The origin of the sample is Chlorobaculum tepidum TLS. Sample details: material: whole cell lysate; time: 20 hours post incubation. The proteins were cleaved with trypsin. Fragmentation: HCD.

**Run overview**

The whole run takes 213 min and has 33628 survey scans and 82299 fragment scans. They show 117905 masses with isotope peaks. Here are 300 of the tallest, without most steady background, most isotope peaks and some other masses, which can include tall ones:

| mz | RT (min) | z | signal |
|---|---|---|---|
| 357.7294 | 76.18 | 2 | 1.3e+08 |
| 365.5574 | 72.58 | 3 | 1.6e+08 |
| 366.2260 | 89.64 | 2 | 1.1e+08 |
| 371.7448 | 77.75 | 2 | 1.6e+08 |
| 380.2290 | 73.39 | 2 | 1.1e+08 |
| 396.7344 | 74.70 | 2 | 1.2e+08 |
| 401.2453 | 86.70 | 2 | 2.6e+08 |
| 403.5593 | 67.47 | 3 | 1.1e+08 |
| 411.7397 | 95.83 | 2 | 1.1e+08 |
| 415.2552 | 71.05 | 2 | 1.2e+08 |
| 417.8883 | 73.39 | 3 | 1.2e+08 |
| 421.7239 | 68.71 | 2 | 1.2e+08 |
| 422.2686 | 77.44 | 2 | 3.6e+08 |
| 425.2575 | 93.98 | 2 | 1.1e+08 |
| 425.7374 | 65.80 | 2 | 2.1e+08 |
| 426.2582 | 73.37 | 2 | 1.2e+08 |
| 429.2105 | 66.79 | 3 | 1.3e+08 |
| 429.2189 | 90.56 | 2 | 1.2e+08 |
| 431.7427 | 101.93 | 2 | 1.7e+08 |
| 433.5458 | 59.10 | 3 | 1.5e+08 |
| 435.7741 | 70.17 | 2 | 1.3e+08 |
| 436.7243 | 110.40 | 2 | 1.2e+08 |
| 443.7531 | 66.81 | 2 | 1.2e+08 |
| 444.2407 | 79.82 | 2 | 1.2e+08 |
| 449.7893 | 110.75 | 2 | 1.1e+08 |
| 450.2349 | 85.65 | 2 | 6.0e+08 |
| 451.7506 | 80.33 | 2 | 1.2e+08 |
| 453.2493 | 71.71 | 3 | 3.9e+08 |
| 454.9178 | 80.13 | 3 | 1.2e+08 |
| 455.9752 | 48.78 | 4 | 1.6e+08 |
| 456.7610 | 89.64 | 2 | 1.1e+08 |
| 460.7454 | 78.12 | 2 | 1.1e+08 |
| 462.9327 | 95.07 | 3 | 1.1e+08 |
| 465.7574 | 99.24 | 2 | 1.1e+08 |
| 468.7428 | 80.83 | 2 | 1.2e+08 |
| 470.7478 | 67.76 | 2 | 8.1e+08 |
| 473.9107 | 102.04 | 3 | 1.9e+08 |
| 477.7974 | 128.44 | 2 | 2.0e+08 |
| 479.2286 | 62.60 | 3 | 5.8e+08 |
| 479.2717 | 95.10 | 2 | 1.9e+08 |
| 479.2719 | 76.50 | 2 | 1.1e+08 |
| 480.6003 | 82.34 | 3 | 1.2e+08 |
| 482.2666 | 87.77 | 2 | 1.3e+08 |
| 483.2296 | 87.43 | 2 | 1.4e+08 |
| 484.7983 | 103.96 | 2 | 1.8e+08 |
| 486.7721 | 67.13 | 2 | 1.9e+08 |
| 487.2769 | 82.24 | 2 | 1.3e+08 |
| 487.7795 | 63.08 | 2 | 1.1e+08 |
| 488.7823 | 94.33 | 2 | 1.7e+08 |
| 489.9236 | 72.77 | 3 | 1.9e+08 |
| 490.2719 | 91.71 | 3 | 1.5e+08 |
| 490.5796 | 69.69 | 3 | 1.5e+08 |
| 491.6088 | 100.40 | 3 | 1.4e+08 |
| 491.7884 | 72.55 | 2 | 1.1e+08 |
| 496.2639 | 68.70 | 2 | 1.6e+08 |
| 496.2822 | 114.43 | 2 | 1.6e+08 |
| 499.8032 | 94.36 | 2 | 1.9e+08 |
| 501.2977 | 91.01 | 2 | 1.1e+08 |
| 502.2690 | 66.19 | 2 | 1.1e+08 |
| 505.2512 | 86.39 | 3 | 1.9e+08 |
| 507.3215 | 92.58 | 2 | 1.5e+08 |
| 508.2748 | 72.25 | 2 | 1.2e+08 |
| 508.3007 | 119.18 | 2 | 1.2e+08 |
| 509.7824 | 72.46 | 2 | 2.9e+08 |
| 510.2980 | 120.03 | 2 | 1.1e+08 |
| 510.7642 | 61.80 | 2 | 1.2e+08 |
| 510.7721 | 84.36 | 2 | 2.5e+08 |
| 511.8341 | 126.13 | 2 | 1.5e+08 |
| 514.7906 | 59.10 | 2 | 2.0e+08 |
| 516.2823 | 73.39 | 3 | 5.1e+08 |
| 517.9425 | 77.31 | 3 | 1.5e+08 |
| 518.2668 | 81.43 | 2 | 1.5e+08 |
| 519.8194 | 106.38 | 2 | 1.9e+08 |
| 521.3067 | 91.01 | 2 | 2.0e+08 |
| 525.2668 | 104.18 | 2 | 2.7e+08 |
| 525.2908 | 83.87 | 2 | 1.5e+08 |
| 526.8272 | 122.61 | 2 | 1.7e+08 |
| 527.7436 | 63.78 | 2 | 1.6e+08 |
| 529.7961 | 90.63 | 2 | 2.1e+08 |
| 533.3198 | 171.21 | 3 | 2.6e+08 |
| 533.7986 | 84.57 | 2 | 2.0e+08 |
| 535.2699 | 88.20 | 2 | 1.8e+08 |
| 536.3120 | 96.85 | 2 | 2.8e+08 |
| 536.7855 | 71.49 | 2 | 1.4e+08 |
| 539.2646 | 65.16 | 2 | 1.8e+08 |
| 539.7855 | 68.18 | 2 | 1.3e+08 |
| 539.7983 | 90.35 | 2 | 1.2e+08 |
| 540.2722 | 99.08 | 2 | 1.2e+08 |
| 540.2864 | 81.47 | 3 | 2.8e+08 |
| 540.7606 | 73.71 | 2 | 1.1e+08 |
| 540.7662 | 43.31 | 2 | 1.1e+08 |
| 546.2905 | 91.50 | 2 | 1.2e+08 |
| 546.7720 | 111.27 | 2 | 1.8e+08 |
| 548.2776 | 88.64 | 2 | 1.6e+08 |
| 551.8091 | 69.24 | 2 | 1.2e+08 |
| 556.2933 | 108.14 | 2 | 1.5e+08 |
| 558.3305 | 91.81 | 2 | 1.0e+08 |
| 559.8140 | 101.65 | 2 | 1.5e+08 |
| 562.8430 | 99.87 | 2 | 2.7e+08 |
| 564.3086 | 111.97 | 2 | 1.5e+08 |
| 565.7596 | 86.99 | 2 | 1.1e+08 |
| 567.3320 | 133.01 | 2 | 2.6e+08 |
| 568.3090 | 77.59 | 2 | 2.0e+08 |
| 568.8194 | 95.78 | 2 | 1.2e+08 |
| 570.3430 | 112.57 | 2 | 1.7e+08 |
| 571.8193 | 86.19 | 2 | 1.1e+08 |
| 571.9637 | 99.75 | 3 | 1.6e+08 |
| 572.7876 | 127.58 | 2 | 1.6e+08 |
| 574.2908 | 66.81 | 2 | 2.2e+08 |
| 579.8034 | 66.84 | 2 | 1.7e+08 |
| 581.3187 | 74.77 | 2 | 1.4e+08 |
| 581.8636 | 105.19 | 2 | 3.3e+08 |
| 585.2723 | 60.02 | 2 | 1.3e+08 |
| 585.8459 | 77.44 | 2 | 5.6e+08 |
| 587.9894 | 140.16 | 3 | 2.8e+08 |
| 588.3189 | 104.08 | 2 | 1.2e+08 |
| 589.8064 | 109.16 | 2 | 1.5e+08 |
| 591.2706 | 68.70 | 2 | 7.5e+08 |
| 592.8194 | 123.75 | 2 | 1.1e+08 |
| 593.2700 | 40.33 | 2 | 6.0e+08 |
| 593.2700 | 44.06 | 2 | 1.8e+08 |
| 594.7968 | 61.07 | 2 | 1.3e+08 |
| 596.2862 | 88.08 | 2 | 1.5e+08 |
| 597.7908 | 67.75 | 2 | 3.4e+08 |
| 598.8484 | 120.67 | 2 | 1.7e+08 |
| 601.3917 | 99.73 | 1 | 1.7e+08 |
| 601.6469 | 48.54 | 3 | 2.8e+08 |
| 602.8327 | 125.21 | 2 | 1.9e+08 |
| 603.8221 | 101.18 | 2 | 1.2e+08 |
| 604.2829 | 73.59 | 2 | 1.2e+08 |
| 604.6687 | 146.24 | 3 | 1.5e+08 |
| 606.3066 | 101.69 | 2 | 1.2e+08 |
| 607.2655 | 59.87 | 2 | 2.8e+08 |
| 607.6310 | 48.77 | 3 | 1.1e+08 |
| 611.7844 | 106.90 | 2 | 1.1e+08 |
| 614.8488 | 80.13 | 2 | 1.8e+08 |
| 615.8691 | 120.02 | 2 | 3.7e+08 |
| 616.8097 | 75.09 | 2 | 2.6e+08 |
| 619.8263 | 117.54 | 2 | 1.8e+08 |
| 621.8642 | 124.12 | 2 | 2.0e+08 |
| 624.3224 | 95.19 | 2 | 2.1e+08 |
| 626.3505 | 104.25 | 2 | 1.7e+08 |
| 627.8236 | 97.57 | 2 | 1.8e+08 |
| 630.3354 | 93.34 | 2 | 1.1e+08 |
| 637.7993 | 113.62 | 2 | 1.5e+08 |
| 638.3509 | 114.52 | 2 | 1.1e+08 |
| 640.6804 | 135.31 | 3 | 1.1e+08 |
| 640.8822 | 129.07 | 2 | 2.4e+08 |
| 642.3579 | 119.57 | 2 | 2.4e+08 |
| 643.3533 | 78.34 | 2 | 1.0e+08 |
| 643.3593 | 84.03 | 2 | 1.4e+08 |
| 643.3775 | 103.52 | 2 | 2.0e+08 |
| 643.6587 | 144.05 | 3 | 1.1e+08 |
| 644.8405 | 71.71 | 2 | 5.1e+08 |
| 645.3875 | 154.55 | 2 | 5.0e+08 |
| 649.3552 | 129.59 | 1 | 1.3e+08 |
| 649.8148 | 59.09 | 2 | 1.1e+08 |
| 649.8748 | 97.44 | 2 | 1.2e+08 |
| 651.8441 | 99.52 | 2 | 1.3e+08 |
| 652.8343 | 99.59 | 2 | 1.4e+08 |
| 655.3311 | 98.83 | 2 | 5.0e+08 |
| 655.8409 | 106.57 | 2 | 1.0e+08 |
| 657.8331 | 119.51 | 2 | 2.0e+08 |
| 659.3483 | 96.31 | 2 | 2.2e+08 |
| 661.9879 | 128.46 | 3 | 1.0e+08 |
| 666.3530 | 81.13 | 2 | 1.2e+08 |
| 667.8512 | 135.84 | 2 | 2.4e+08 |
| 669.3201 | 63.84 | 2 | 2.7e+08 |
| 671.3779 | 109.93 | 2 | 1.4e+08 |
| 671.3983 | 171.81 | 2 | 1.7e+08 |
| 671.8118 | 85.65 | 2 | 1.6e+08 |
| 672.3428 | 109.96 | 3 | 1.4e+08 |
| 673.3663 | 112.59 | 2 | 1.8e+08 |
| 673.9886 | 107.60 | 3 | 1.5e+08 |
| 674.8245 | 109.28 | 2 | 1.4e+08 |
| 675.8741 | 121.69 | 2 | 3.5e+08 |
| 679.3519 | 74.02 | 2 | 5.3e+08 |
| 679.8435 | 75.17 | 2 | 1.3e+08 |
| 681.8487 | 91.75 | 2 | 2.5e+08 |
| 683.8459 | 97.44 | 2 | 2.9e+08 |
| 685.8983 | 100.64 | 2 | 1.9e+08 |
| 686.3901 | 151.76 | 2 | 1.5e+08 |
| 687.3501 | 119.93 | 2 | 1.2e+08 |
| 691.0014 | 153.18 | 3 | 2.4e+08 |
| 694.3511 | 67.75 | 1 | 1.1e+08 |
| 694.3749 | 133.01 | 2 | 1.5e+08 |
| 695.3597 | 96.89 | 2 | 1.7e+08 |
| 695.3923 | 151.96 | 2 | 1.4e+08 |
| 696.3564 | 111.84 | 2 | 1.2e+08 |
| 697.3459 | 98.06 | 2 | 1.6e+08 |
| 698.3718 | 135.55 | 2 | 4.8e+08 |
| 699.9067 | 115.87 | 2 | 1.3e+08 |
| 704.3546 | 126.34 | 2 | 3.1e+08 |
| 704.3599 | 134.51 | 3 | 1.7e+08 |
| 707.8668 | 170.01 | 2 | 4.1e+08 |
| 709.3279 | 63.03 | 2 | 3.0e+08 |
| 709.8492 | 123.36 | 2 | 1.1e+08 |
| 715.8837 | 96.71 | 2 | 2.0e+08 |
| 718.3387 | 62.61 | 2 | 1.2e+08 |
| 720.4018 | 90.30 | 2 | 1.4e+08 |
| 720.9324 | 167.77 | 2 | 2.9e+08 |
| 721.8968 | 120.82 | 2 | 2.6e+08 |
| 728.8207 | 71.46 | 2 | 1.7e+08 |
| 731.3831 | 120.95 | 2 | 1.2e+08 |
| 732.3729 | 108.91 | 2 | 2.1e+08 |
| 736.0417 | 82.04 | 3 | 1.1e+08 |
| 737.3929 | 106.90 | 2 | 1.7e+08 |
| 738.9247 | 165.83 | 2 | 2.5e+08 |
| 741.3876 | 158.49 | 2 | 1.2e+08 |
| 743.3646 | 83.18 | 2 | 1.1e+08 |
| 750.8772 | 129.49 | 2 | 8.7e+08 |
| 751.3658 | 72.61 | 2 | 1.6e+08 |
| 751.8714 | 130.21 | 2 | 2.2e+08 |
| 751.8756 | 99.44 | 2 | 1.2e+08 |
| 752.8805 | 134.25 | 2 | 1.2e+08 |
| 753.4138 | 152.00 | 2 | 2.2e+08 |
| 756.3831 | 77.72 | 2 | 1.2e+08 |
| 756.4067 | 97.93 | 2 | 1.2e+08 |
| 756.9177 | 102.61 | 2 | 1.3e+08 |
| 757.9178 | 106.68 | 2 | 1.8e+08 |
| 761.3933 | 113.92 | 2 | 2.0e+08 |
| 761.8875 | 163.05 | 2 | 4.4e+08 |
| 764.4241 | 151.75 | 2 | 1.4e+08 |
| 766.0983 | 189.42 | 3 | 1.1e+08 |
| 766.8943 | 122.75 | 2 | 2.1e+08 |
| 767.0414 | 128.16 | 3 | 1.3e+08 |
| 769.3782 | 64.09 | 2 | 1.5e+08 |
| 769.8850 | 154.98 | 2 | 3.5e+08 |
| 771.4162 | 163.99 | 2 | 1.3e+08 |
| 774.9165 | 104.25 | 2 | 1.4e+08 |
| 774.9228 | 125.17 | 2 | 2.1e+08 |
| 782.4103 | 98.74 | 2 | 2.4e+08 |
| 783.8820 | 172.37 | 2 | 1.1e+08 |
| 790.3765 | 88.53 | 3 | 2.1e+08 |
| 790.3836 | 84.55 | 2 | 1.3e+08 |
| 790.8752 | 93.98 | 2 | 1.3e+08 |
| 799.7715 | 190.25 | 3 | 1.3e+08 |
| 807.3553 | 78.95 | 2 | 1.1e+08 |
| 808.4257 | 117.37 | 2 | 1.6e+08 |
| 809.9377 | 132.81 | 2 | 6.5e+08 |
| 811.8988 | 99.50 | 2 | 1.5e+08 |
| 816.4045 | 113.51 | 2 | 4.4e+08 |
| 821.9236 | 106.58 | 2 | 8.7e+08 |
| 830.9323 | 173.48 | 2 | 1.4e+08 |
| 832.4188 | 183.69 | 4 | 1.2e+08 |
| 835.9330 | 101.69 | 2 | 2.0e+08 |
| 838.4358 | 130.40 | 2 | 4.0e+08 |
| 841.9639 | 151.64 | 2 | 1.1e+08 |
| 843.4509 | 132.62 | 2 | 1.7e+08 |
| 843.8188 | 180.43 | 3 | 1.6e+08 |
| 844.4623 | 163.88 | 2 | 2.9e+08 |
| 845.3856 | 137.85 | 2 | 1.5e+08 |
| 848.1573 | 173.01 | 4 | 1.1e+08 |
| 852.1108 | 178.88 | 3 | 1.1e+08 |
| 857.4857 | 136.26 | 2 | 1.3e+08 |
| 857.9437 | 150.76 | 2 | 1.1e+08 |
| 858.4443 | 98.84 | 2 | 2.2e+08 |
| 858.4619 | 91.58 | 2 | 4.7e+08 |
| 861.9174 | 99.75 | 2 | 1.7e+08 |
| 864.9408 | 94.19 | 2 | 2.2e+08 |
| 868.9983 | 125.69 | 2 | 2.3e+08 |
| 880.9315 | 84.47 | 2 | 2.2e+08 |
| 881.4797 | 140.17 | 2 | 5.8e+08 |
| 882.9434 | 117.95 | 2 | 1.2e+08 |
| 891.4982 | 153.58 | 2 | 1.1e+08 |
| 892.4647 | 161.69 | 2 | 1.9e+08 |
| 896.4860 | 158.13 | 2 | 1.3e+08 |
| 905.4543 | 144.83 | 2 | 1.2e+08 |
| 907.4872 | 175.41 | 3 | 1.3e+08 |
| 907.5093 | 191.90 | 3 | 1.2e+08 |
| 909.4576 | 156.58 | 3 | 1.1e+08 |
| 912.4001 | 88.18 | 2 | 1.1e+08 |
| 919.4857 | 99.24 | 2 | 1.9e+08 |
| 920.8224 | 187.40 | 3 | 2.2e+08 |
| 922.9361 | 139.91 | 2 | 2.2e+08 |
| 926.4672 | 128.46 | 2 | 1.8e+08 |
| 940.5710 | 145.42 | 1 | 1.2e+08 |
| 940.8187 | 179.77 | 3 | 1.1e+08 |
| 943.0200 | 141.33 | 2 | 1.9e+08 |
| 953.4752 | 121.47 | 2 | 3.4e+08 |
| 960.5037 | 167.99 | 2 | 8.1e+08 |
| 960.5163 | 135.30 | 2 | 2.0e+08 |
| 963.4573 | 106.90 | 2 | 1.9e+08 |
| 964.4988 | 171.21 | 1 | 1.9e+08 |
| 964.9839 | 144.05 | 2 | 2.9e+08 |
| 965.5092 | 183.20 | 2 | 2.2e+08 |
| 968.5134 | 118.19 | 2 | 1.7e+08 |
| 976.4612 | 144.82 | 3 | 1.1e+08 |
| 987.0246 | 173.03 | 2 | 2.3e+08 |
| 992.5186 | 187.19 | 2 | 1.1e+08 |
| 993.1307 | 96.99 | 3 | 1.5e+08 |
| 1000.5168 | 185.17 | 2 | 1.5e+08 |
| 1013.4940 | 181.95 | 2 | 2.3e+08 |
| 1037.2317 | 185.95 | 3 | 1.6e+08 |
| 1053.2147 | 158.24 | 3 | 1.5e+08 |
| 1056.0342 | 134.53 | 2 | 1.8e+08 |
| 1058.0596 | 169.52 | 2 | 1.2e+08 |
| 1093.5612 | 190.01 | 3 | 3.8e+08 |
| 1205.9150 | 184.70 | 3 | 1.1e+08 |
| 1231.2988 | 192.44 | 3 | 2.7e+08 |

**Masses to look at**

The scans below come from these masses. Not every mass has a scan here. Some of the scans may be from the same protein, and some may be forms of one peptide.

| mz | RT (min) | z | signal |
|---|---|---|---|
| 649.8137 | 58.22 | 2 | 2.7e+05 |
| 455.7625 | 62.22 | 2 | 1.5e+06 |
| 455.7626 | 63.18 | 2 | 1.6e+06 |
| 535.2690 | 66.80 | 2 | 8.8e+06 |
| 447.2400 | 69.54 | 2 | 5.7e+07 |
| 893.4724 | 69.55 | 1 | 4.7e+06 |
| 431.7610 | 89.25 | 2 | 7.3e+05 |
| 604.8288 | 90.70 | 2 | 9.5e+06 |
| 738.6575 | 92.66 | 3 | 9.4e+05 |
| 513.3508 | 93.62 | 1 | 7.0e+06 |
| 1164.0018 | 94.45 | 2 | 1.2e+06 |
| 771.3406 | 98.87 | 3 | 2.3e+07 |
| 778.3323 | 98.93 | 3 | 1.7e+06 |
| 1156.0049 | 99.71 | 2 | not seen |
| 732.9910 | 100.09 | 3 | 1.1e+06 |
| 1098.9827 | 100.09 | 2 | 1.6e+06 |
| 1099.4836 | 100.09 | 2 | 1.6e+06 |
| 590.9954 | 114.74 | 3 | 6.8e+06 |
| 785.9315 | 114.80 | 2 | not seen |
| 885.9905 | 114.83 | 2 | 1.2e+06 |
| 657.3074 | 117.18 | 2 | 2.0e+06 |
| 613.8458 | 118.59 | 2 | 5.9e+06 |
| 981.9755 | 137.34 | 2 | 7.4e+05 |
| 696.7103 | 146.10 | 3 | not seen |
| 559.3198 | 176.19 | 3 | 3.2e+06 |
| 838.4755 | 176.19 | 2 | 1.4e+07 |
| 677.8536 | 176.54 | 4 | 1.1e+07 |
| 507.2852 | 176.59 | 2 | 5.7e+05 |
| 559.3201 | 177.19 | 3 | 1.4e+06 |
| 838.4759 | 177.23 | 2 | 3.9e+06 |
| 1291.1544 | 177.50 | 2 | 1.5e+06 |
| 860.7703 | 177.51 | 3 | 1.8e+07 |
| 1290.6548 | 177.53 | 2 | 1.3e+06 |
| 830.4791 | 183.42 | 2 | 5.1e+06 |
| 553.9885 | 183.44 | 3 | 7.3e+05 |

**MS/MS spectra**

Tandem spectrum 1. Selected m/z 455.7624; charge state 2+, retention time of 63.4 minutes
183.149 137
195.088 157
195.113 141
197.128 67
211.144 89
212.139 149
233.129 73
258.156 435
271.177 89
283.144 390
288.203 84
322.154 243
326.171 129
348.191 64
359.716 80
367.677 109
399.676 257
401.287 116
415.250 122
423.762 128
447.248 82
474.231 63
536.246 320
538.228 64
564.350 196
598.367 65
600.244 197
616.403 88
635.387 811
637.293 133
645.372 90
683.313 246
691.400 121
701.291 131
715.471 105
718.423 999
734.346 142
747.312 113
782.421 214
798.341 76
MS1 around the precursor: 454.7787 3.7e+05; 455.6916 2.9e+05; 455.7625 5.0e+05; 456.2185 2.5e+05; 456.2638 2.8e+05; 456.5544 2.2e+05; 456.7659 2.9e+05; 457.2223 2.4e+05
Peak identities: 288.203 y2 +IR; 401.287 y3 +L; 564.350 y4 +Y; 635.387 y5 +A; 782.421 y6 +M(ox); 271.177 y2-17; 718.423 y6-64; 212.139 b2-64; 423.762 precursor-64(2+); 447.248 precursor-17(2+); 348.191 internal-AYL
Candidates, best first: {"KM(ox)AYLIR": 0.99}

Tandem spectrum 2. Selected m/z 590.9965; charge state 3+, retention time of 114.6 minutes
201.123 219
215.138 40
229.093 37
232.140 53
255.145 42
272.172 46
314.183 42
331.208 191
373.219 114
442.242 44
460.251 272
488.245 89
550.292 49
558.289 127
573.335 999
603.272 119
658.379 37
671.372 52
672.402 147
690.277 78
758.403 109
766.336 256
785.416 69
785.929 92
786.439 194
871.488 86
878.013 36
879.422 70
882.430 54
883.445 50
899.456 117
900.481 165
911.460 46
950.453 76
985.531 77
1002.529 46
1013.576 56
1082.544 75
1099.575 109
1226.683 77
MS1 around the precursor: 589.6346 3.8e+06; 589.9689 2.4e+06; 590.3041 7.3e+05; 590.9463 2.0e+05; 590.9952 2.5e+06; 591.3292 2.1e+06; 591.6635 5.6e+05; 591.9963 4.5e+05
Peak identities: 232.140 y2 +GR; 331.208 y3 +V; 460.251 y4 +E; 573.335 y5 +L; 672.402 y6 +V; 786.439 y7 +N; 900.481 y8 +N; 1013.576 y9 +I; 1226.683 y12 +GGV; 785.929 y15(2+) +TDK; 201.123 b2 +TV; 758.403 b8; 871.488 b9 +I; 985.531 b10 +N; 1099.575 b11 +N; 550.292 b11(2+); 314.183 y3-17; 442.242 y4-18; 1082.544 b11-17; 229.093 internal-NN
Candidates, best first: {"TVTDKGGVINNVLEVGR": 0.99}

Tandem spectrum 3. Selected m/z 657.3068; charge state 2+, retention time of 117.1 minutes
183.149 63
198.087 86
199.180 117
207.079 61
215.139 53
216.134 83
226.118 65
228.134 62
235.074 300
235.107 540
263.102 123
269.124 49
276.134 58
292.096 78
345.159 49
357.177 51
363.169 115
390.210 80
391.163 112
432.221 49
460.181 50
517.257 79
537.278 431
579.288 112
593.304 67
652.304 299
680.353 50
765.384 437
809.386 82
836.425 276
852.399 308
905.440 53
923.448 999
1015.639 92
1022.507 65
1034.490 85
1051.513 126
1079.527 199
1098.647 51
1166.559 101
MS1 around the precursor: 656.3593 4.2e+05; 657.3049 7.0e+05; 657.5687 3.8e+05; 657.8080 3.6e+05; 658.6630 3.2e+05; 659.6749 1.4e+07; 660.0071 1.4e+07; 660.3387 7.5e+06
Peak identities: 390.210 y3 +TNR; 537.278 y4 +F; 652.304 y5 +D; 765.384 y6 +L; 836.425 y7 +A; 923.448 y8 +S; 1051.513 y9 +Q; 263.102 b2 +DF; 391.163 b3 +Q; 905.440 y8-18; 1034.490 y9-17; 517.257 y9-18(2+); 460.181 b4-18; 235.107 a2; 363.169 a3; 276.134 internal-FQ
Candidates, best first: {"DFQSALDFTNR": 0.99}
Apparently also in the isolation window: M(ox)SGVASWFQER (2+), giving 235.074 b2; 292.096 b3; 432.221 y3; 579.288 y4; 852.399 y6; 1022.507 y8; 1079.527 y9; 1166.559 y10

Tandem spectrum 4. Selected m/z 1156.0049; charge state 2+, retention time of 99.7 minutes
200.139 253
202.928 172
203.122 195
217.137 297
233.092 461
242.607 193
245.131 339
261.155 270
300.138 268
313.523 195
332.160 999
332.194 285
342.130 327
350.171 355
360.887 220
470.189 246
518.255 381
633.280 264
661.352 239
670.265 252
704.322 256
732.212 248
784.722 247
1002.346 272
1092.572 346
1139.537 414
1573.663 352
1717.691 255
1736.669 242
Peak identities: 261.155 y2 +KN; 332.194 y3 +A; 518.255 y5 +AD; 633.280 y6 +D; 704.322 y7 +A; 1573.663 y15; 1717.691 y17 +GS; 350.171 b3 +YSV; 233.092 b2-18; 332.160 b3-18; 200.139 internal-AK; 217.137 internal-ML-28; 245.131 internal-ML; 342.130 internal-PED; 470.189 internal-PEDQ; 670.265 internal-PEDQAE
Candidates, best first: {"YSVMLGSPEDQAEAEADADAKN": 0.90}

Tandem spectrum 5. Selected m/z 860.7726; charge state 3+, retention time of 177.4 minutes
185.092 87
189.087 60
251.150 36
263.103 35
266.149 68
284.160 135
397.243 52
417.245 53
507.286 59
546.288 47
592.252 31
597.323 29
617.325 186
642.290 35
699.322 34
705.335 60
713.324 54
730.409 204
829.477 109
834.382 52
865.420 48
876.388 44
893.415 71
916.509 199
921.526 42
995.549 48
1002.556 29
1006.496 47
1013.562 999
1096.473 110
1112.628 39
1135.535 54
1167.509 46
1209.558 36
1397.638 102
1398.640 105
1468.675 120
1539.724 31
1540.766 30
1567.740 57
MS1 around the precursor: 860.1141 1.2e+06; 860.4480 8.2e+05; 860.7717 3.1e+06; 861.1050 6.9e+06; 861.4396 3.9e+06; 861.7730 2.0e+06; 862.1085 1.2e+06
Peak identities: 417.245 y3 +IER; 546.288 y4 +E; 617.325 y5 +A; 730.409 y6 +I; 829.477 y7 +V; 916.509 y8 +S; 1013.562 y9 +P; 507.286 y9(2+); 1112.628 y10 +V; 189.087 b2 +TS; 893.415 b8; 1006.496 b9 +I; 1135.535 b10 +E; 1397.638 b12 +FD; 699.322 b12(2+); 1468.675 b13 +A; 1567.740 b14 +V; 995.549 y9-18; 284.160 b3-18; 865.420 a8; 185.092 internal-PS; 251.150 internal-HI; 263.103 internal-FD; 397.243 internal-PSVI; 597.323 internal-PSVIAE; 1398.640 b12+i
Candidates, best first: {"TSIGYYAHIEFDAVPSVIAEIER": 0.99}

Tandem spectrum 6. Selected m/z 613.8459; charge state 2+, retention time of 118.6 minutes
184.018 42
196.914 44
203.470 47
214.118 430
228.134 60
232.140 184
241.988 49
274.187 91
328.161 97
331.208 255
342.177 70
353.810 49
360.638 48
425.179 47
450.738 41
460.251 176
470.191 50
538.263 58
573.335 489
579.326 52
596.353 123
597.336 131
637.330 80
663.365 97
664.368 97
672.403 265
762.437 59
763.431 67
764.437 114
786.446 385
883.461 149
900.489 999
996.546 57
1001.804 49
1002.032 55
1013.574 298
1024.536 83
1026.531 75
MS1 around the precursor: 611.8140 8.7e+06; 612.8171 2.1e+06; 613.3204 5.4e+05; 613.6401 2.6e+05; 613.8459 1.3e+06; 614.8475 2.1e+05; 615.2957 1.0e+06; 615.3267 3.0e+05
Relative to scan 2, this peptide measures about 544.29 Da lighter. Shared peaks include scan 2's y2, y3, y4, y5, y6, y7, y8 and y9. Shifted by that mass: that scan's b8 to 214.118 (b3 here).
Peak identities: 232.140 y2 +GR; 331.208 y3 +V; 460.251 y4 +E; 573.335 y5 +L; 672.403 y6 +V; 786.446 y7 +N; 900.489 y8 +N; 1013.574 y9 +I; 214.118 b3 +GGV; 883.461 y8-17; 996.546 y9-17; 538.263 b6-17; 637.330 b7-17; 228.134 internal-IN; 328.161 internal-NNV; 342.177 internal-INN
Candidates, best first: {"GGVINNVLEVGR": 0.99}

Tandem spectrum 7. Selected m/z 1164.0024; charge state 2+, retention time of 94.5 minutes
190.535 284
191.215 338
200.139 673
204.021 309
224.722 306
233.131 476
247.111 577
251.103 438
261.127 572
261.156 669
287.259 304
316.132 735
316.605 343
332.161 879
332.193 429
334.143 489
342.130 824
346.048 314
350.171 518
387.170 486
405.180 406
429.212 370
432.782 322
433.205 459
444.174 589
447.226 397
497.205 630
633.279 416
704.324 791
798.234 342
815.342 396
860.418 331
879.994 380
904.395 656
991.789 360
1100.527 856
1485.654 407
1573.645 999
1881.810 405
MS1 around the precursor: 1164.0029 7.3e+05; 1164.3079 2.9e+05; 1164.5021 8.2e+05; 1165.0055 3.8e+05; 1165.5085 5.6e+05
Compared with scan 4, this peptide measures about 16.00 Da heavier. The peaks in common include that scan's b3, y2, y3, y6, y7 and y15.
Peak identities: 261.156 y2 +KN; 332.193 y3 +A; 447.226 y4 +D; 633.279 y6 +DA; 704.324 y7 +A; 904.395 y9 +AE; 1573.645 y15; 251.103 b2 +YS; 350.171 b3 +V; 497.205 b4 +M(ox); 429.212 y4-18; 815.342 y8-18; 332.161 b3-18; 433.205 b4-64; 316.132 internal-SVM(ox)-18; 334.143 internal-SVM(ox); 342.130 internal-PED; 405.180 internal-M(ox)LGS; 444.174 internal-EDQA
Candidates, best first: {"YSVM(ox)LGSPEDQAEAEADADAKN": 0.90}

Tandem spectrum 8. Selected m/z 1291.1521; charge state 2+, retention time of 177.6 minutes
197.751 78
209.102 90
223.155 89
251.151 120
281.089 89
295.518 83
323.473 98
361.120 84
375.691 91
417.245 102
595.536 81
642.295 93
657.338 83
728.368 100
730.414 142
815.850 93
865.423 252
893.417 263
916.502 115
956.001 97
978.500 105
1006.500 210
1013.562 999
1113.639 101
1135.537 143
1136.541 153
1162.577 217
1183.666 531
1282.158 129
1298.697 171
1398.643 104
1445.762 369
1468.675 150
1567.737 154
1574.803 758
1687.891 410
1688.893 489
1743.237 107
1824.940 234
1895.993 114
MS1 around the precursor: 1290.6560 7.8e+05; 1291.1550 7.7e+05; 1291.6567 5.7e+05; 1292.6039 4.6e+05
Peak identities: 417.245 y3 +IER; 730.414 y6 +IAE; 916.502 y8 +SV; 1013.562 y9 +P; 1183.666 y11 +AV; 1298.697 y12 +D; 1445.762 y13 +F; 1574.803 y14 +E; 1687.891 y15 +I; 1824.940 y16 +H; 1895.993 y17 +A; 893.417 b8; 1006.500 b9 +I; 1135.537 b10 +E; 1468.675 b13 +FDA; 1567.737 b14 +V; 865.423 a8; 978.500 a9; 209.102 internal-AH; 223.155 internal-HI-28; 251.151 internal-HI; 1136.541 b10+i; 1688.893 y15+i
Candidates, best first: {"TSIGYYAHIEFDAVPSVIAEIER via the M+1 peak": 0.99}

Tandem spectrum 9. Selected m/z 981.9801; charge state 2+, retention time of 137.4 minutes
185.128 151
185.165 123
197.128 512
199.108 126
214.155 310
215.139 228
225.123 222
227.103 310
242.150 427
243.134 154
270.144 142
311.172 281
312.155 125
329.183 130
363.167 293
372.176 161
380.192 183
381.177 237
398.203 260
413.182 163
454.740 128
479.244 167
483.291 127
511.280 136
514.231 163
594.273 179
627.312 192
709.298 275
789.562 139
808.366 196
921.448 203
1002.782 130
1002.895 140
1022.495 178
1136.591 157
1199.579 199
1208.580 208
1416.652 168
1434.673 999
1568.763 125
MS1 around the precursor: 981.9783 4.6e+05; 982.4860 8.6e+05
Peak identities: 479.244 y5; 594.273 y6 +D; 709.298 y7 +D; 808.366 y8 +V; 921.448 y9 +L; 1022.495 y10 +T; 1208.580 y11 +W; 1434.673 y13 +PE; 242.150 b2 +QL; 329.183 b3 +S; 1416.652 y13-18; 225.123 b2-17; 311.172 b3-18; 312.155 b3-17; 398.203 b4-18; 511.280 b5-18; 214.155 a2; 197.128 internal-TL-18; 199.108 internal-PE-28; 215.139 internal-TL; 227.103 internal-PE; 413.182 internal-PEW; 514.231 internal-PEWT; 627.312 internal-PEWTL
Candidates, best first: {"QLSSLPEWTLVDDSGTSK": 0.90}

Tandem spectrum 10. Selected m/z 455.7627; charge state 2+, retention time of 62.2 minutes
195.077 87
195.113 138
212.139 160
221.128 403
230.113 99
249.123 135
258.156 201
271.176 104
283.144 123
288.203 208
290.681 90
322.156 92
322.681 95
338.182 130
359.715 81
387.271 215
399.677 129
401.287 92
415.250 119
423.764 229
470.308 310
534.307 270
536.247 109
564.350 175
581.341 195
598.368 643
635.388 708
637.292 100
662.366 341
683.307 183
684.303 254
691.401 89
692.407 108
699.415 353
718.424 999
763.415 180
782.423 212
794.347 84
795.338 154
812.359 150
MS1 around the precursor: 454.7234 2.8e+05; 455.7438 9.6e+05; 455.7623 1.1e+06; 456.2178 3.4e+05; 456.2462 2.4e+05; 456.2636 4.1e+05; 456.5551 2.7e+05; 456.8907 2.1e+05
The same precursor as scan 1. The peaks in common include that scan's y2, y3, y4, y5 and y6.
Peak identities: 288.203 y2 +IR; 401.287 y3 +L; 564.350 y4 +Y; 635.388 y5 +A; 782.423 y6 +M(ox); 271.176 y2-17; 718.424 y6-64; 212.139 b2-64; 423.764 precursor-64(2+)
Candidates, best first: {"KM(ox)AYLIR": 0.99}
Apparently also in the isolation window: FTQM(ox)VIR (2+), giving 249.123 b2; 387.271 y3; 534.307 y4; 662.366 y5; 763.415 y6

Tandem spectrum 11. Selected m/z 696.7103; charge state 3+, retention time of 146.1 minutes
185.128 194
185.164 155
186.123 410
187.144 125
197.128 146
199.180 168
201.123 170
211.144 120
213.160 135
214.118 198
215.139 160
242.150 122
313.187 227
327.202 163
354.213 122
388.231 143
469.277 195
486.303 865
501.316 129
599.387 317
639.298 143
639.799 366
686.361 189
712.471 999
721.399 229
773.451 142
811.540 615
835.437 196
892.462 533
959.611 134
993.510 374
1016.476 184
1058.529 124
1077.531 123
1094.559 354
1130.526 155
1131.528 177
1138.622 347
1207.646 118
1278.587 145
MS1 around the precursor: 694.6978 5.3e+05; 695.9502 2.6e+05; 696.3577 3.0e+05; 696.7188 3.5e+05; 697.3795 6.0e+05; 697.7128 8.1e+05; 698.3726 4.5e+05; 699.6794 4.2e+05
Peak identities: 486.303 y4; 599.387 y5 +I; 712.471 y6 +L; 811.540 y7 +V; 186.123 b2 +KG; 354.213 b4 +PA; 686.361 b7 +FGQ; 1016.476 b10 +SQD; 1130.526 b11 +N; 639.298 b12(2+) +F; 469.277 y4-17; 185.164 internal-VL-28; 187.144 internal-IT-28; 197.128 internal-IT-18; 211.144 internal-IP; 213.160 internal-VL; 215.139 internal-IT; 1131.528 b11+i
Candidates, best first: {"KGPAFGQSQDNFVLIPITR": 0.99}

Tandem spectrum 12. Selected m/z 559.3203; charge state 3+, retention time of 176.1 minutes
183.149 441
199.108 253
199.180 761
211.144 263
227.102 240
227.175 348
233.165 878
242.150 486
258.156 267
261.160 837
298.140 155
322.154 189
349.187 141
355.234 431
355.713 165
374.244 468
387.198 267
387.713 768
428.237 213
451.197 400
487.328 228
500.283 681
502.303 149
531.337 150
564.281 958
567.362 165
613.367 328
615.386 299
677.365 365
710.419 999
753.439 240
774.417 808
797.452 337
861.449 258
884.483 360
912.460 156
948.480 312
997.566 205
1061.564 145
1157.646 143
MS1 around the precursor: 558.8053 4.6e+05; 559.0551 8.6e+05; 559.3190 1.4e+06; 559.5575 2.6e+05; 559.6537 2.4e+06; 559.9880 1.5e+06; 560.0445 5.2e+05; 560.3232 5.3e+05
Peak identities: 322.154 y2 +M(ox)R; 451.197 y3 +E; 564.281 y4 +L; 677.365 y5 +L; 774.417 y6 +P; 387.713 y6(2+); 861.449 y7 +S; 948.480 y8 +S; 1061.564 y9 +L; 261.160 b2 +FL; 374.244 b3 +I; 487.328 b4 +I; 615.386 b5 +Q; 258.156 y2-64; 387.198 y3-64; 500.283 y4-64; 613.367 y5-64; 710.419 y6-64; 355.713 y6-64(2+); 797.452 y7-64; 884.483 y8-64; 997.566 y9-64; 233.165 a2; 183.149 internal-PL-28; 199.180 internal-LI-28; 211.144 internal-PL; 227.175 internal-LI; 242.150 internal-IQ; 355.234 internal-IIQ
Candidates, best first: {"FLIIQLSSPLLEM(ox)R": 0.99}

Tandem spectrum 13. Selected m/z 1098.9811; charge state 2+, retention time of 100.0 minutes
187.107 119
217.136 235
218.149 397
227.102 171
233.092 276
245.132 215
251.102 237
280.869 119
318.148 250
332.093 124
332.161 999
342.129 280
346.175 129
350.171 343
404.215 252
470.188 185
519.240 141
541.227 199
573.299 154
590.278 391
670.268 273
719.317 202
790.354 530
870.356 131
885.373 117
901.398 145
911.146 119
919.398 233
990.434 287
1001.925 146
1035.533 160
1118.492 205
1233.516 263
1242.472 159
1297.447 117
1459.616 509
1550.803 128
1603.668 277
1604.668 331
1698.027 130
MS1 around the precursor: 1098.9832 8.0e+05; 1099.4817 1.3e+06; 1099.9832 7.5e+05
Compared with scan 4, this peptide measures about 114.05 Da lighter. Recurring here: that scan's b3. Moved by the same mass: that scan's y3 to 218.149 (y2 here), y5 to 404.215 (y4 here), y6 to 519.240 (y5 here), y7 to 590.278 (y6 here), y15 to 1459.616 (y14 here).
Peak identities: 218.149 y2 +AK; 404.215 y4 +AD; 519.240 y5 +D; 590.278 y6 +A; 719.317 y7 +E; 790.354 y8 +A; 919.398 y9 +E; 990.434 y10 +A; 1118.492 y11 +Q; 1233.516 y12 +D; 1459.616 y14 +PE; 1603.668 y16 +GS; 251.102 b2 +YS; 350.171 b3 +V; 233.092 b2-18; 332.161 b3-18; 187.107 internal-SV; 217.136 internal-ML-28; 227.102 internal-PE; 245.132 internal-ML; 318.148 internal-SVM; 342.129 internal-PED; 470.188 internal-PEDQ; 541.227 internal-PEDQA; 670.268 internal-PEDQAE; 1604.668 y16+i
Candidates, best first: {"YSVMLGSPEDQAEAEADADAK": 0.99}

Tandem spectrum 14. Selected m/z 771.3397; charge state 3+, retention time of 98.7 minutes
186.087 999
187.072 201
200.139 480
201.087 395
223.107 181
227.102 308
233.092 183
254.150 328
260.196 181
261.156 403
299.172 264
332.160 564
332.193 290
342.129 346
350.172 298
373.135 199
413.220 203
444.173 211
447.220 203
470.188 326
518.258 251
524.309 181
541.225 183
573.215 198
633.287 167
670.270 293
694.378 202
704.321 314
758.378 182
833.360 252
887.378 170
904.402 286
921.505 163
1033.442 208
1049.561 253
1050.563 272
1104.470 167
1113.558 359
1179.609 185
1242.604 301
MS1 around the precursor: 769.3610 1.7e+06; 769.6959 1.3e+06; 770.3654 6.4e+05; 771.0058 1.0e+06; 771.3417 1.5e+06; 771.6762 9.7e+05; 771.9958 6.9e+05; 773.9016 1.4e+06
Peak identities: 261.156 y2 +KN; 332.193 y3 +A; 447.220 y4 +D; 518.258 y5 +A; 633.287 y6 +D; 704.321 y7 +A; 833.360 y8 +E; 904.402 y9 +A; 1033.442 y10 +E; 350.172 b3 +YSV; 887.378 y9-17; 233.092 b2-18; 332.160 b3-18; 223.107 a2; 342.129 internal-PED; 373.135 internal-EDQ; 444.173 internal-EDQA; 470.188 internal-PEDQ; 541.225 internal-PEDQA; 670.270 internal-PEDQAE
Candidates, best first: {"YSVMLGSPEDQAEAEADADAKN via the M+1 peak": 0.99}

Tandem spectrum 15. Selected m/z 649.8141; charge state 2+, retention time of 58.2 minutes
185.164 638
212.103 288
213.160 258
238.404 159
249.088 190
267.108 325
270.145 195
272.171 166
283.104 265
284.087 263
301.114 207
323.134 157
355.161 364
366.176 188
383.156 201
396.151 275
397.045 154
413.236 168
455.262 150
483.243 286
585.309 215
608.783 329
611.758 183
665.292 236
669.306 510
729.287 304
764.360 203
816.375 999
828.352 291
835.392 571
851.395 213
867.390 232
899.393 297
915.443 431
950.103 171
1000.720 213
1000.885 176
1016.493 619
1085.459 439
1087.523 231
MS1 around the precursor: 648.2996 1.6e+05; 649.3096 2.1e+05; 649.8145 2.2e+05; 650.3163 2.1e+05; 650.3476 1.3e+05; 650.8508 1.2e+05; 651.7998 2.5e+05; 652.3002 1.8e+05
Peak identities: 483.243 y4; 669.306 y6 +GE; 915.443 y8 +VF; 1016.493 y9 +T; 1087.523 y10 +A; 212.103 b2 +NP; 816.375 b8; 366.176 b4-18; 270.145 internal-PAT
Candidates, best first: {"NPATVFGEGHNR": 0.90}
Apparently also in the isolation window: QGDVAVEDYM(ox)R (2+), giving 301.114 b3; 729.287 y5; 828.352 y6; 899.393 y7

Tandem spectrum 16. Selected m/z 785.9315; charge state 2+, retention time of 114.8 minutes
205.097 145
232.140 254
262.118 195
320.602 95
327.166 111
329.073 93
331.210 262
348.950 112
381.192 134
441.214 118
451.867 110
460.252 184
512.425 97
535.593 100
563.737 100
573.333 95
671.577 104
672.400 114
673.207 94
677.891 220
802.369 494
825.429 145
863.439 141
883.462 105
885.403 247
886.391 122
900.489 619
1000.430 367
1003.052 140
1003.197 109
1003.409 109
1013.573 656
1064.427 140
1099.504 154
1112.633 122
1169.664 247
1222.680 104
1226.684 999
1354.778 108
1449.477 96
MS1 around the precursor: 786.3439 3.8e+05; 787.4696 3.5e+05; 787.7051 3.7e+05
Relative to scan 2, the neutral mass is about 200.12 Da lighter. The peaks in common include scan 2's y2, y3, y4, y5, y6, y8, y9 and y12.
Peak identities: 232.140 y2 +GR; 331.210 y3 +V; 460.252 y4 +E; 573.333 y5 +L; 672.400 y6 +V; 900.489 y8 +NN; 1013.573 y9 +I; 1112.633 y10 +V; 1169.664 y11 +G; 1226.684 y12 +G; 1354.778 y13 +K; 677.891 y13(2+); 883.462 y8-17; 327.166 b3-18; 441.214 b5-18
Candidates, best first: {"TDKGGVINNVLEVGR": 0.99}

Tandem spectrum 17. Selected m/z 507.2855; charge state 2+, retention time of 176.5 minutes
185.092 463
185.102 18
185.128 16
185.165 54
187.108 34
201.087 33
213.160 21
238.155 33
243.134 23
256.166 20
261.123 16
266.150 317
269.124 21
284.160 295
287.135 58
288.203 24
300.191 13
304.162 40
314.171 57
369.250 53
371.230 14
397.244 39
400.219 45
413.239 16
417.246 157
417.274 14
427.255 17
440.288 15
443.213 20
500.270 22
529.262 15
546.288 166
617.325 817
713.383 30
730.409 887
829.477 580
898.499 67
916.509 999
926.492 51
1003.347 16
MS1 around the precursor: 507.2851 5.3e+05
Relative to scan 5, the neutral mass is about 1566.74 Da lighter. Recurring here: that scan's y3, y4, y5, y6, y7 and y8.
Peak identities: 304.162 y2 +ER; 417.246 y3 +I; 546.288 y4 +E; 617.325 y5 +A; 730.409 y6 +I; 829.477 y7 +V; 916.509 y8 +S; 185.092 b2 +PS; 284.160 b3 +V; 397.244 b4 +I; 287.135 y2-17; 400.219 y3-17; 529.262 y4-17; 713.383 y6-17; 898.499 y8-18; 266.150 b3-18; 256.166 a3; 369.250 a4; 185.128 internal-IA; 185.165 internal-VI-28; 187.108 internal-SV; 201.087 internal-AE; 213.160 internal-VI; 243.134 internal-EI; 300.191 internal-SVI; 314.171 internal-IAE; 371.230 internal-SVIA; 413.239 internal-VIAE; 427.255 internal-IAEI; 443.213 internal-AEIE
Candidates, best first: {"PSVIAEIER": 0.99}

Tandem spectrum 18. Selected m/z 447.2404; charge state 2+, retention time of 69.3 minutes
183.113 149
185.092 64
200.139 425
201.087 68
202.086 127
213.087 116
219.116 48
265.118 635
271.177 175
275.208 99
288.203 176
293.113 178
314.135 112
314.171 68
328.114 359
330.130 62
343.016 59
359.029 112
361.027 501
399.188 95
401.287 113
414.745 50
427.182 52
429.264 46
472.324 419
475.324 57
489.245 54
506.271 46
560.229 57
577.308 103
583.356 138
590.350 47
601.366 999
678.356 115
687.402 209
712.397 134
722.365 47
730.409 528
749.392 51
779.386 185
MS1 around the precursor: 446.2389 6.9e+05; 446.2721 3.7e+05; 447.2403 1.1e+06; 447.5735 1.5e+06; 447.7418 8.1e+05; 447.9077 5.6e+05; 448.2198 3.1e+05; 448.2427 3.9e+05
Peak identities: 288.203 y2 +LR; 401.287 y3 +I; 472.324 y4 +A; 601.366 y5 +E; 730.409 y6 +E; 293.113 b2 +YE; 271.177 y2-17; 583.356 y5-18; 712.397 y6-18; 265.118 a2; 201.087 internal-EA; 314.171 internal-EAI; 330.130 internal-EEA
Candidates, best first: {"YEEAILR": 0.99}

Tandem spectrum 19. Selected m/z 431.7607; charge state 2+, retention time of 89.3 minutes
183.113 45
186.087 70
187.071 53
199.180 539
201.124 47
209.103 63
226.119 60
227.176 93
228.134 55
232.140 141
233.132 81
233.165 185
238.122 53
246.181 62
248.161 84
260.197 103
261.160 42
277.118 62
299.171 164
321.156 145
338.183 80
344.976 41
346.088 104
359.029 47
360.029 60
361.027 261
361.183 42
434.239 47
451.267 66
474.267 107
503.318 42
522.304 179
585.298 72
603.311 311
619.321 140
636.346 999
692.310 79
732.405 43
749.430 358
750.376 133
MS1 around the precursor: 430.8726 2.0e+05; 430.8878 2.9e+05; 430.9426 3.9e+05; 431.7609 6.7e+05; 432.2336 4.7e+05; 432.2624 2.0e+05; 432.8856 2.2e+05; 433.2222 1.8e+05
Peak identities: 338.183 y2 +YR; 451.267 y3 +L; 522.304 y4 +A; 636.346 y5 +N; 749.430 y6 +L; 227.176 b2 +IL; 321.156 y2-17; 434.239 y3-17; 619.321 y5-17; 732.405 y6-17; 199.180 a2; 186.087 internal-NA; 228.134 internal-LN; 299.171 internal-LNA
Candidates, best first: {"ILNALYR": 0.99}
Apparently also in the isolation window: LFEIEGR (2+), giving 232.140 y2; 261.160 b2; 361.183 y3; 474.267 y4; 603.311 y5; 750.376 y6

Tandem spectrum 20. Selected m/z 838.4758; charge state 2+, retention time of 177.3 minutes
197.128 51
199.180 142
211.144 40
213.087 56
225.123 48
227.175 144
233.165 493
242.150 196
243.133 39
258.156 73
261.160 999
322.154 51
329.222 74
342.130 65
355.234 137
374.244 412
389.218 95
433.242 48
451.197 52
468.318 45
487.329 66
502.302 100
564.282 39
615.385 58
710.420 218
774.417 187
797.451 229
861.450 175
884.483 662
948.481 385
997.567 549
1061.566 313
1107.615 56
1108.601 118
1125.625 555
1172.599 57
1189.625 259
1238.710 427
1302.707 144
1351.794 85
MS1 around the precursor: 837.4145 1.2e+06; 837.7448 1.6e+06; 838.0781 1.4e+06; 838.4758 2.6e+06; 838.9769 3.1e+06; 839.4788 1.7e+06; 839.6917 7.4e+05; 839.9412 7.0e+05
The same neutral mass as scan 12, in a different charge state. Recurring here: that scan's b5, y2, y3, y4, y6, y7, y8 and y9.
Peak identities: 322.154 y2 +M(ox)R; 451.197 y3 +E; 564.282 y4 +L; 774.417 y6 +PL; 861.450 y7 +S; 948.481 y8 +S; 1061.566 y9 +L; 1189.625 y10 +Q; 1302.707 y11 +I; 261.160 b2 +FL; 374.244 b3 +I; 487.329 b4 +I; 615.385 b5 +Q; 258.156 y2-64; 710.420 y6-64; 797.451 y7-64; 884.483 y8-64; 997.567 y9-64; 1125.625 y10-64; 1172.599 y10-17; 1238.710 y11-64; 1351.794 y12-64; 233.165 a2; 199.180 internal-LI-28; 211.144 internal-PL; 225.123 internal-LE-18; 227.175 internal-LI; 242.150 internal-IQ; 243.133 internal-LE; 355.234 internal-IIQ; 468.318 internal-LIIQ
Candidates, best first: {"FLIIQLSSPLLEM(ox)R": 0.99}

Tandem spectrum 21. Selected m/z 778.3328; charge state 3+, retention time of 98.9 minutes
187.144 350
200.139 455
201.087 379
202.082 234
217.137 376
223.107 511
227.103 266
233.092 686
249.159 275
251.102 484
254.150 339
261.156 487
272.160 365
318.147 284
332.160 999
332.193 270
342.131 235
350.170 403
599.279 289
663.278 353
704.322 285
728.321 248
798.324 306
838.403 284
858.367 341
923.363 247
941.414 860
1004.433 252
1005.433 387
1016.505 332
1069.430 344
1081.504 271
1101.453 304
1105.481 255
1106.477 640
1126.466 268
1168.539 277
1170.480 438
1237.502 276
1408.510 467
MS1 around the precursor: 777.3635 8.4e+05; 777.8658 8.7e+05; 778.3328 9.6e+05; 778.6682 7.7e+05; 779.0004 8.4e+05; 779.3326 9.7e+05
Peak identities: 261.156 y2 +KN; 332.193 y3 +A; 704.322 y7; 1126.466 y11; 798.324 y15(2+); 251.102 b2 +YS; 350.170 b3 +V; 1237.502 y12-17; 233.092 b2-18; 332.160 b3-18; 223.107 a2; 318.147 internal-SVM; 342.131 internal-PED
Candidates, best first: {"YSVMLGSPEDQAEAEADADAKN and a sodium ion in place of a proton (+21.982 Da), position not fixed by the fragments": 0.40}

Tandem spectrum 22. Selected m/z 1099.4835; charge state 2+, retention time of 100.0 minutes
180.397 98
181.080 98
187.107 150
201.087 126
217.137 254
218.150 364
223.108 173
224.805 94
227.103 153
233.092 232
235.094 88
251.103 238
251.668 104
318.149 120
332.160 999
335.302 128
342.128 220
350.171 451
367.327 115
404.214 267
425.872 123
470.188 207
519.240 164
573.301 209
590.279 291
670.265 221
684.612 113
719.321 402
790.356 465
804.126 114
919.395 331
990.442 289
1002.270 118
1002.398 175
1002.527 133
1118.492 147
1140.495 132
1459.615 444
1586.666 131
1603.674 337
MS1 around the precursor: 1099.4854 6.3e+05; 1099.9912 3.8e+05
Peak identities: 218.150 y2 +AK; 404.214 y4 +AD; 519.240 y5 +D; 590.279 y6 +A; 719.321 y7 +E; 790.356 y8 +A; 919.395 y9 +E; 990.442 y10 +A; 1118.492 y11 +Q; 1459.615 y14 +PED; 1603.674 y16 +GS; 251.103 b2 +YS; 350.171 b3 +V; 233.092 b2-18; 332.160 b3-18; 223.108 a2; 187.107 internal-SV; 201.087 internal-AE; 227.103 internal-PE; 318.149 internal-SVM; 342.128 internal-PED; 470.188 internal-PEDQ; 670.265 internal-PEDQAE
Candidates, best first: {"YSVMLGSPEDQAEAEADADAK via the M+1 peak": 0.99}

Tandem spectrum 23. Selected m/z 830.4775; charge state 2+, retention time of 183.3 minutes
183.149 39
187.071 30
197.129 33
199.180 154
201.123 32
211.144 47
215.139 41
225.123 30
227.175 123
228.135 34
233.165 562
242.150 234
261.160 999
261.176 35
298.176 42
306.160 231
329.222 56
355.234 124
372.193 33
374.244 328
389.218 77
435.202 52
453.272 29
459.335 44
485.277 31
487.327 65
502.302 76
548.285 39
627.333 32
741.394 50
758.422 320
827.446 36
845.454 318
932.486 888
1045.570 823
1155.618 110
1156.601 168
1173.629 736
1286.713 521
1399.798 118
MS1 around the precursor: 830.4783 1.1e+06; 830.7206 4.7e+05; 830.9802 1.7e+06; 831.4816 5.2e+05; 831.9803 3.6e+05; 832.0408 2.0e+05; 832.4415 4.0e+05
Relative to scan 20, the neutral mass is about 16.00 Da lighter. Shared peaks include scan 20's b2, b3 and b4. Moved by the same mass: that scan's y2 to 306.160, y3 to 435.202, y4 to 548.285, y6 to 758.422, y7 to 845.454.
Peak identities: 306.160 y2 +MR; 435.202 y3 +E; 548.285 y4 +L; 758.422 y6 +PL; 845.454 y7 +S; 932.486 y8 +S; 1045.570 y9 +L; 1173.629 y10 +Q; 1286.713 y11 +I; 1399.798 y12 +I; 261.160 b2 +FL; 374.244 b3 +I; 487.327 b4 +I; 741.394 y6-17; 827.446 y7-18; 1155.618 y10-18; 1156.601 y10-17; 233.165 a2; 459.335 a4; 183.149 internal-PL-28; 199.180 internal-LI-28; 201.123 internal-LS; 211.144 internal-PL; 227.175 internal-LI; 242.150 internal-IQ; 298.176 internal-SPL; 355.234 internal-IIQ; 453.272 internal-PLLE
Candidates, best first: {"FLIIQLSSPLLEMR": 0.99}

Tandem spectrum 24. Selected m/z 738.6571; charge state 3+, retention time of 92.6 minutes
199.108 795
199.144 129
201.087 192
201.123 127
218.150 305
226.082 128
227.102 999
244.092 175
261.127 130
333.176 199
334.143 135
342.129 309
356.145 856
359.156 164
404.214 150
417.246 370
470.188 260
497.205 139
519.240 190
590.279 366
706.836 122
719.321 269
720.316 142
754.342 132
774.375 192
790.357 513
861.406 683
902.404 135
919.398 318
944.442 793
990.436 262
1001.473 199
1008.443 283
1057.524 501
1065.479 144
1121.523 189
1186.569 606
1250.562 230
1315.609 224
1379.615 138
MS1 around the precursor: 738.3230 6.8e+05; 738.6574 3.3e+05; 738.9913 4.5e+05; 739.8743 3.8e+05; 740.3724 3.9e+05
Peak identities: 218.150 y2 +AK; 333.176 y3 +D; 404.214 y4 +A; 519.240 y5 +D; 590.279 y6 +A; 719.321 y7 +E; 790.357 y8 +A; 919.398 y9 +E; 990.436 y10 +A; 497.205 b4; 754.342 b7 +LGS; 201.123 y2-17; 334.143 internal-SVM(ox); 342.129 internal-PED; 470.188 internal-PEDQ
Candidates, best first: {"YSVM(ox)LGSPEDQAEAEADADAK via the M+1 peak": 0.99}

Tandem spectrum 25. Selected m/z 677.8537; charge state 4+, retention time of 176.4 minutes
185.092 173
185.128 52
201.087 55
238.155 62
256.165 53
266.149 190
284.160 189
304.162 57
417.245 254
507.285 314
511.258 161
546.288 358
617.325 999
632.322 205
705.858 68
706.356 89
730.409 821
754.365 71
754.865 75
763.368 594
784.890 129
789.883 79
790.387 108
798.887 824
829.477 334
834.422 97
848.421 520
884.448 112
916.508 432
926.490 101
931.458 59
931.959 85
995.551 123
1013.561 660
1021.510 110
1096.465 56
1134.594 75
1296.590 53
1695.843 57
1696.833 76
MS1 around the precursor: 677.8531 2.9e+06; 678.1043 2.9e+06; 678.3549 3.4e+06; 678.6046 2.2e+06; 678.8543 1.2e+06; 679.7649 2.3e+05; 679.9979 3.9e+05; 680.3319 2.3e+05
Compared with scan 5, the neutral mass is about 128.09 Da heavier. Shared peaks include that scan's y3, y4, y5, y6, y7, y8, y9 and y9(2+). Moved by the same mass, divided by the ion's charge: scan 5's b8 to 1021.510 (b9 here), b9 to 1134.594 (b10 here), b12(2+) to 763.368 (b13(2+) here), b14 to 1695.843 (b15 here).
Peak identities: 304.162 y2 +ER; 417.245 y3 +I; 546.288 y4 +E; 617.325 y5 +A; 730.409 y6 +I; 829.477 y7 +V; 916.508 y8 +S; 1013.561 y9 +P; 507.285 y9(2+); 884.448 b8; 1021.510 b9 +H; 511.258 b9(2+); 1134.594 b10 +I; 632.322 b11(2+) +E; 705.858 b12(2+) +F; 763.368 b13(2+) +D; 798.887 b14(2+) +A; 1695.843 b15 +V; 848.421 b15(2+); 995.551 y9-18; 754.365 b13-18(2+); 789.883 b14-18(2+); 931.458 b17-18(2+); 931.959 b17-17(2+); 185.092 internal-PS; 185.128 internal-IA; 201.087 internal-AE; 266.149 internal-VPS-18; 284.160 internal-VPS; 706.356 b12(2+)+i; 754.865 b13-18(2+)+i; 790.387 b14-18(2+)+i; 1696.833 b15+i
Candidates, best first: {"KTSIGYYAHIEFDAVPSVIAEIER": 0.99}

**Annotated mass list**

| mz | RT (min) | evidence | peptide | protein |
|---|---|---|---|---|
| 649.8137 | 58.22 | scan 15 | NPATVFGEGHNR | ABC transporter efflux protein (Q8KCR2) |
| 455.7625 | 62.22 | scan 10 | KM(ox)AYLIR | rpsF |
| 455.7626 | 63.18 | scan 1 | KM(ox)AYLIR | rpsF |
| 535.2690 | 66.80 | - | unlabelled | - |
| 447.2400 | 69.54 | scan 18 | YEEAILR | rpsF |
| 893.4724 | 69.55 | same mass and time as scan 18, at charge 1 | YEEAILR | rpsF |
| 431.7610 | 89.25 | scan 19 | ILNALYR | Transcriptional regulator, ArsR family (Q8KE78) |
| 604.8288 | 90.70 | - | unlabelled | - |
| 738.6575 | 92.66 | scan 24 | YSVM(ox)LGSPEDQAEAEADADAK via the M+1 peak | rpsF |
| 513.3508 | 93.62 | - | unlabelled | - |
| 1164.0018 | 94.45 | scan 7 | YSVM(ox)LGSPEDQAEAEADADAKN | rpsF |
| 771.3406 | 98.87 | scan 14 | YSVMLGSPEDQAEAEADADAKN via the M+1 peak | rpsF |
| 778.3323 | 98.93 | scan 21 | YSVMLGSPEDQAEAEADADAKN, carrying a sodium ion in place of a proton (+21.982 Da) at an undetermined site (only a guess) | rpsF, if the peptide is right |
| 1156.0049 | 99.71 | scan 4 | YSVMLGSPEDQAEAEADADAKN | rpsF |
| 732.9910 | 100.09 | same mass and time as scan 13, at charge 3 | YSVMLGSPEDQAEAEADADAK | rpsF |
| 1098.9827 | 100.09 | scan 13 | YSVMLGSPEDQAEAEADADAK | rpsF |
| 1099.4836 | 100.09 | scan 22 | YSVMLGSPEDQAEAEADADAK via the M+1 peak | rpsF |
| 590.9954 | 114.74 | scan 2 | TVTDKGGVINNVLEVGR | rpsF |
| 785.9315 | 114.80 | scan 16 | TDKGGVINNVLEVGR | rpsF |
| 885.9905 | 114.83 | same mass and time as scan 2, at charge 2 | TVTDKGGVINNVLEVGR | rpsF |
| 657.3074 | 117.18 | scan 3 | DFQSALDFTNR | CT0342 |
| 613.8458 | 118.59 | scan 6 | GGVINNVLEVGR | rpsF |
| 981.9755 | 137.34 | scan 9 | QLSSLPEWTLVDDSGTSK | CT0342 |
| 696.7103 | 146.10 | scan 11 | KGPAFGQSQDNFVLIPITR | ABC transporter efflux protein (Q8KCR2) |
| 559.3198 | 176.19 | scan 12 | FLIIQLSSPLLEM(ox)R | rpsF |
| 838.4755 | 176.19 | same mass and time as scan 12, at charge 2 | FLIIQLSSPLLEM(ox)R | rpsF |
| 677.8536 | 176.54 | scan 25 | KTSIGYYAHIEFDAVPSVIAEIER | rpsF |
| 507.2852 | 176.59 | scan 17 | PSVIAEIER | rpsF |
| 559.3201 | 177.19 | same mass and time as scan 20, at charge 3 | FLIIQLSSPLLEM(ox)R | rpsF |
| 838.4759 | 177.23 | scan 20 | FLIIQLSSPLLEM(ox)R | rpsF |
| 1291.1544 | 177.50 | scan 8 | TSIGYYAHIEFDAVPSVIAEIER via the M+1 peak | rpsF |
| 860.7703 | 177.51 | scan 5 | TSIGYYAHIEFDAVPSVIAEIER | rpsF |
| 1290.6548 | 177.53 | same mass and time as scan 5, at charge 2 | TSIGYYAHIEFDAVPSVIAEIER | rpsF |
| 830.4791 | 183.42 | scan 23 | FLIIQLSSPLLEMR | rpsF |
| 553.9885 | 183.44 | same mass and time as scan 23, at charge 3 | FLIIQLSSPLLEMR | rpsF |

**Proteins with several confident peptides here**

- Scans 1, 2, 4, 5, 6, 7, 8, 10, 12, 13, 14, 16, 17, 18, 20, 22, 23, 24 and 25: 11 peptides of Small ribosomal subunit protein bS6 (rpsF, Q8KAM1). These scans cover residues 32-48, 50-80, 84-104 and 110-131 of its 131 residues. Scan 21 may belong here too.
- Scans 3 and 9: 2 peptides of Putative pterin-4-alpha-carbinolamine dehydratase (CT0342, Q8KFI4). These scans cover residues 27-44 and 53-63 of its 111 residues.
- Scans 11 and 15: 2 peptides of ABC transporter efflux protein (CT1351, Q8KCR2). These scans cover residues 68-79 and 202-220 of its 414 residues.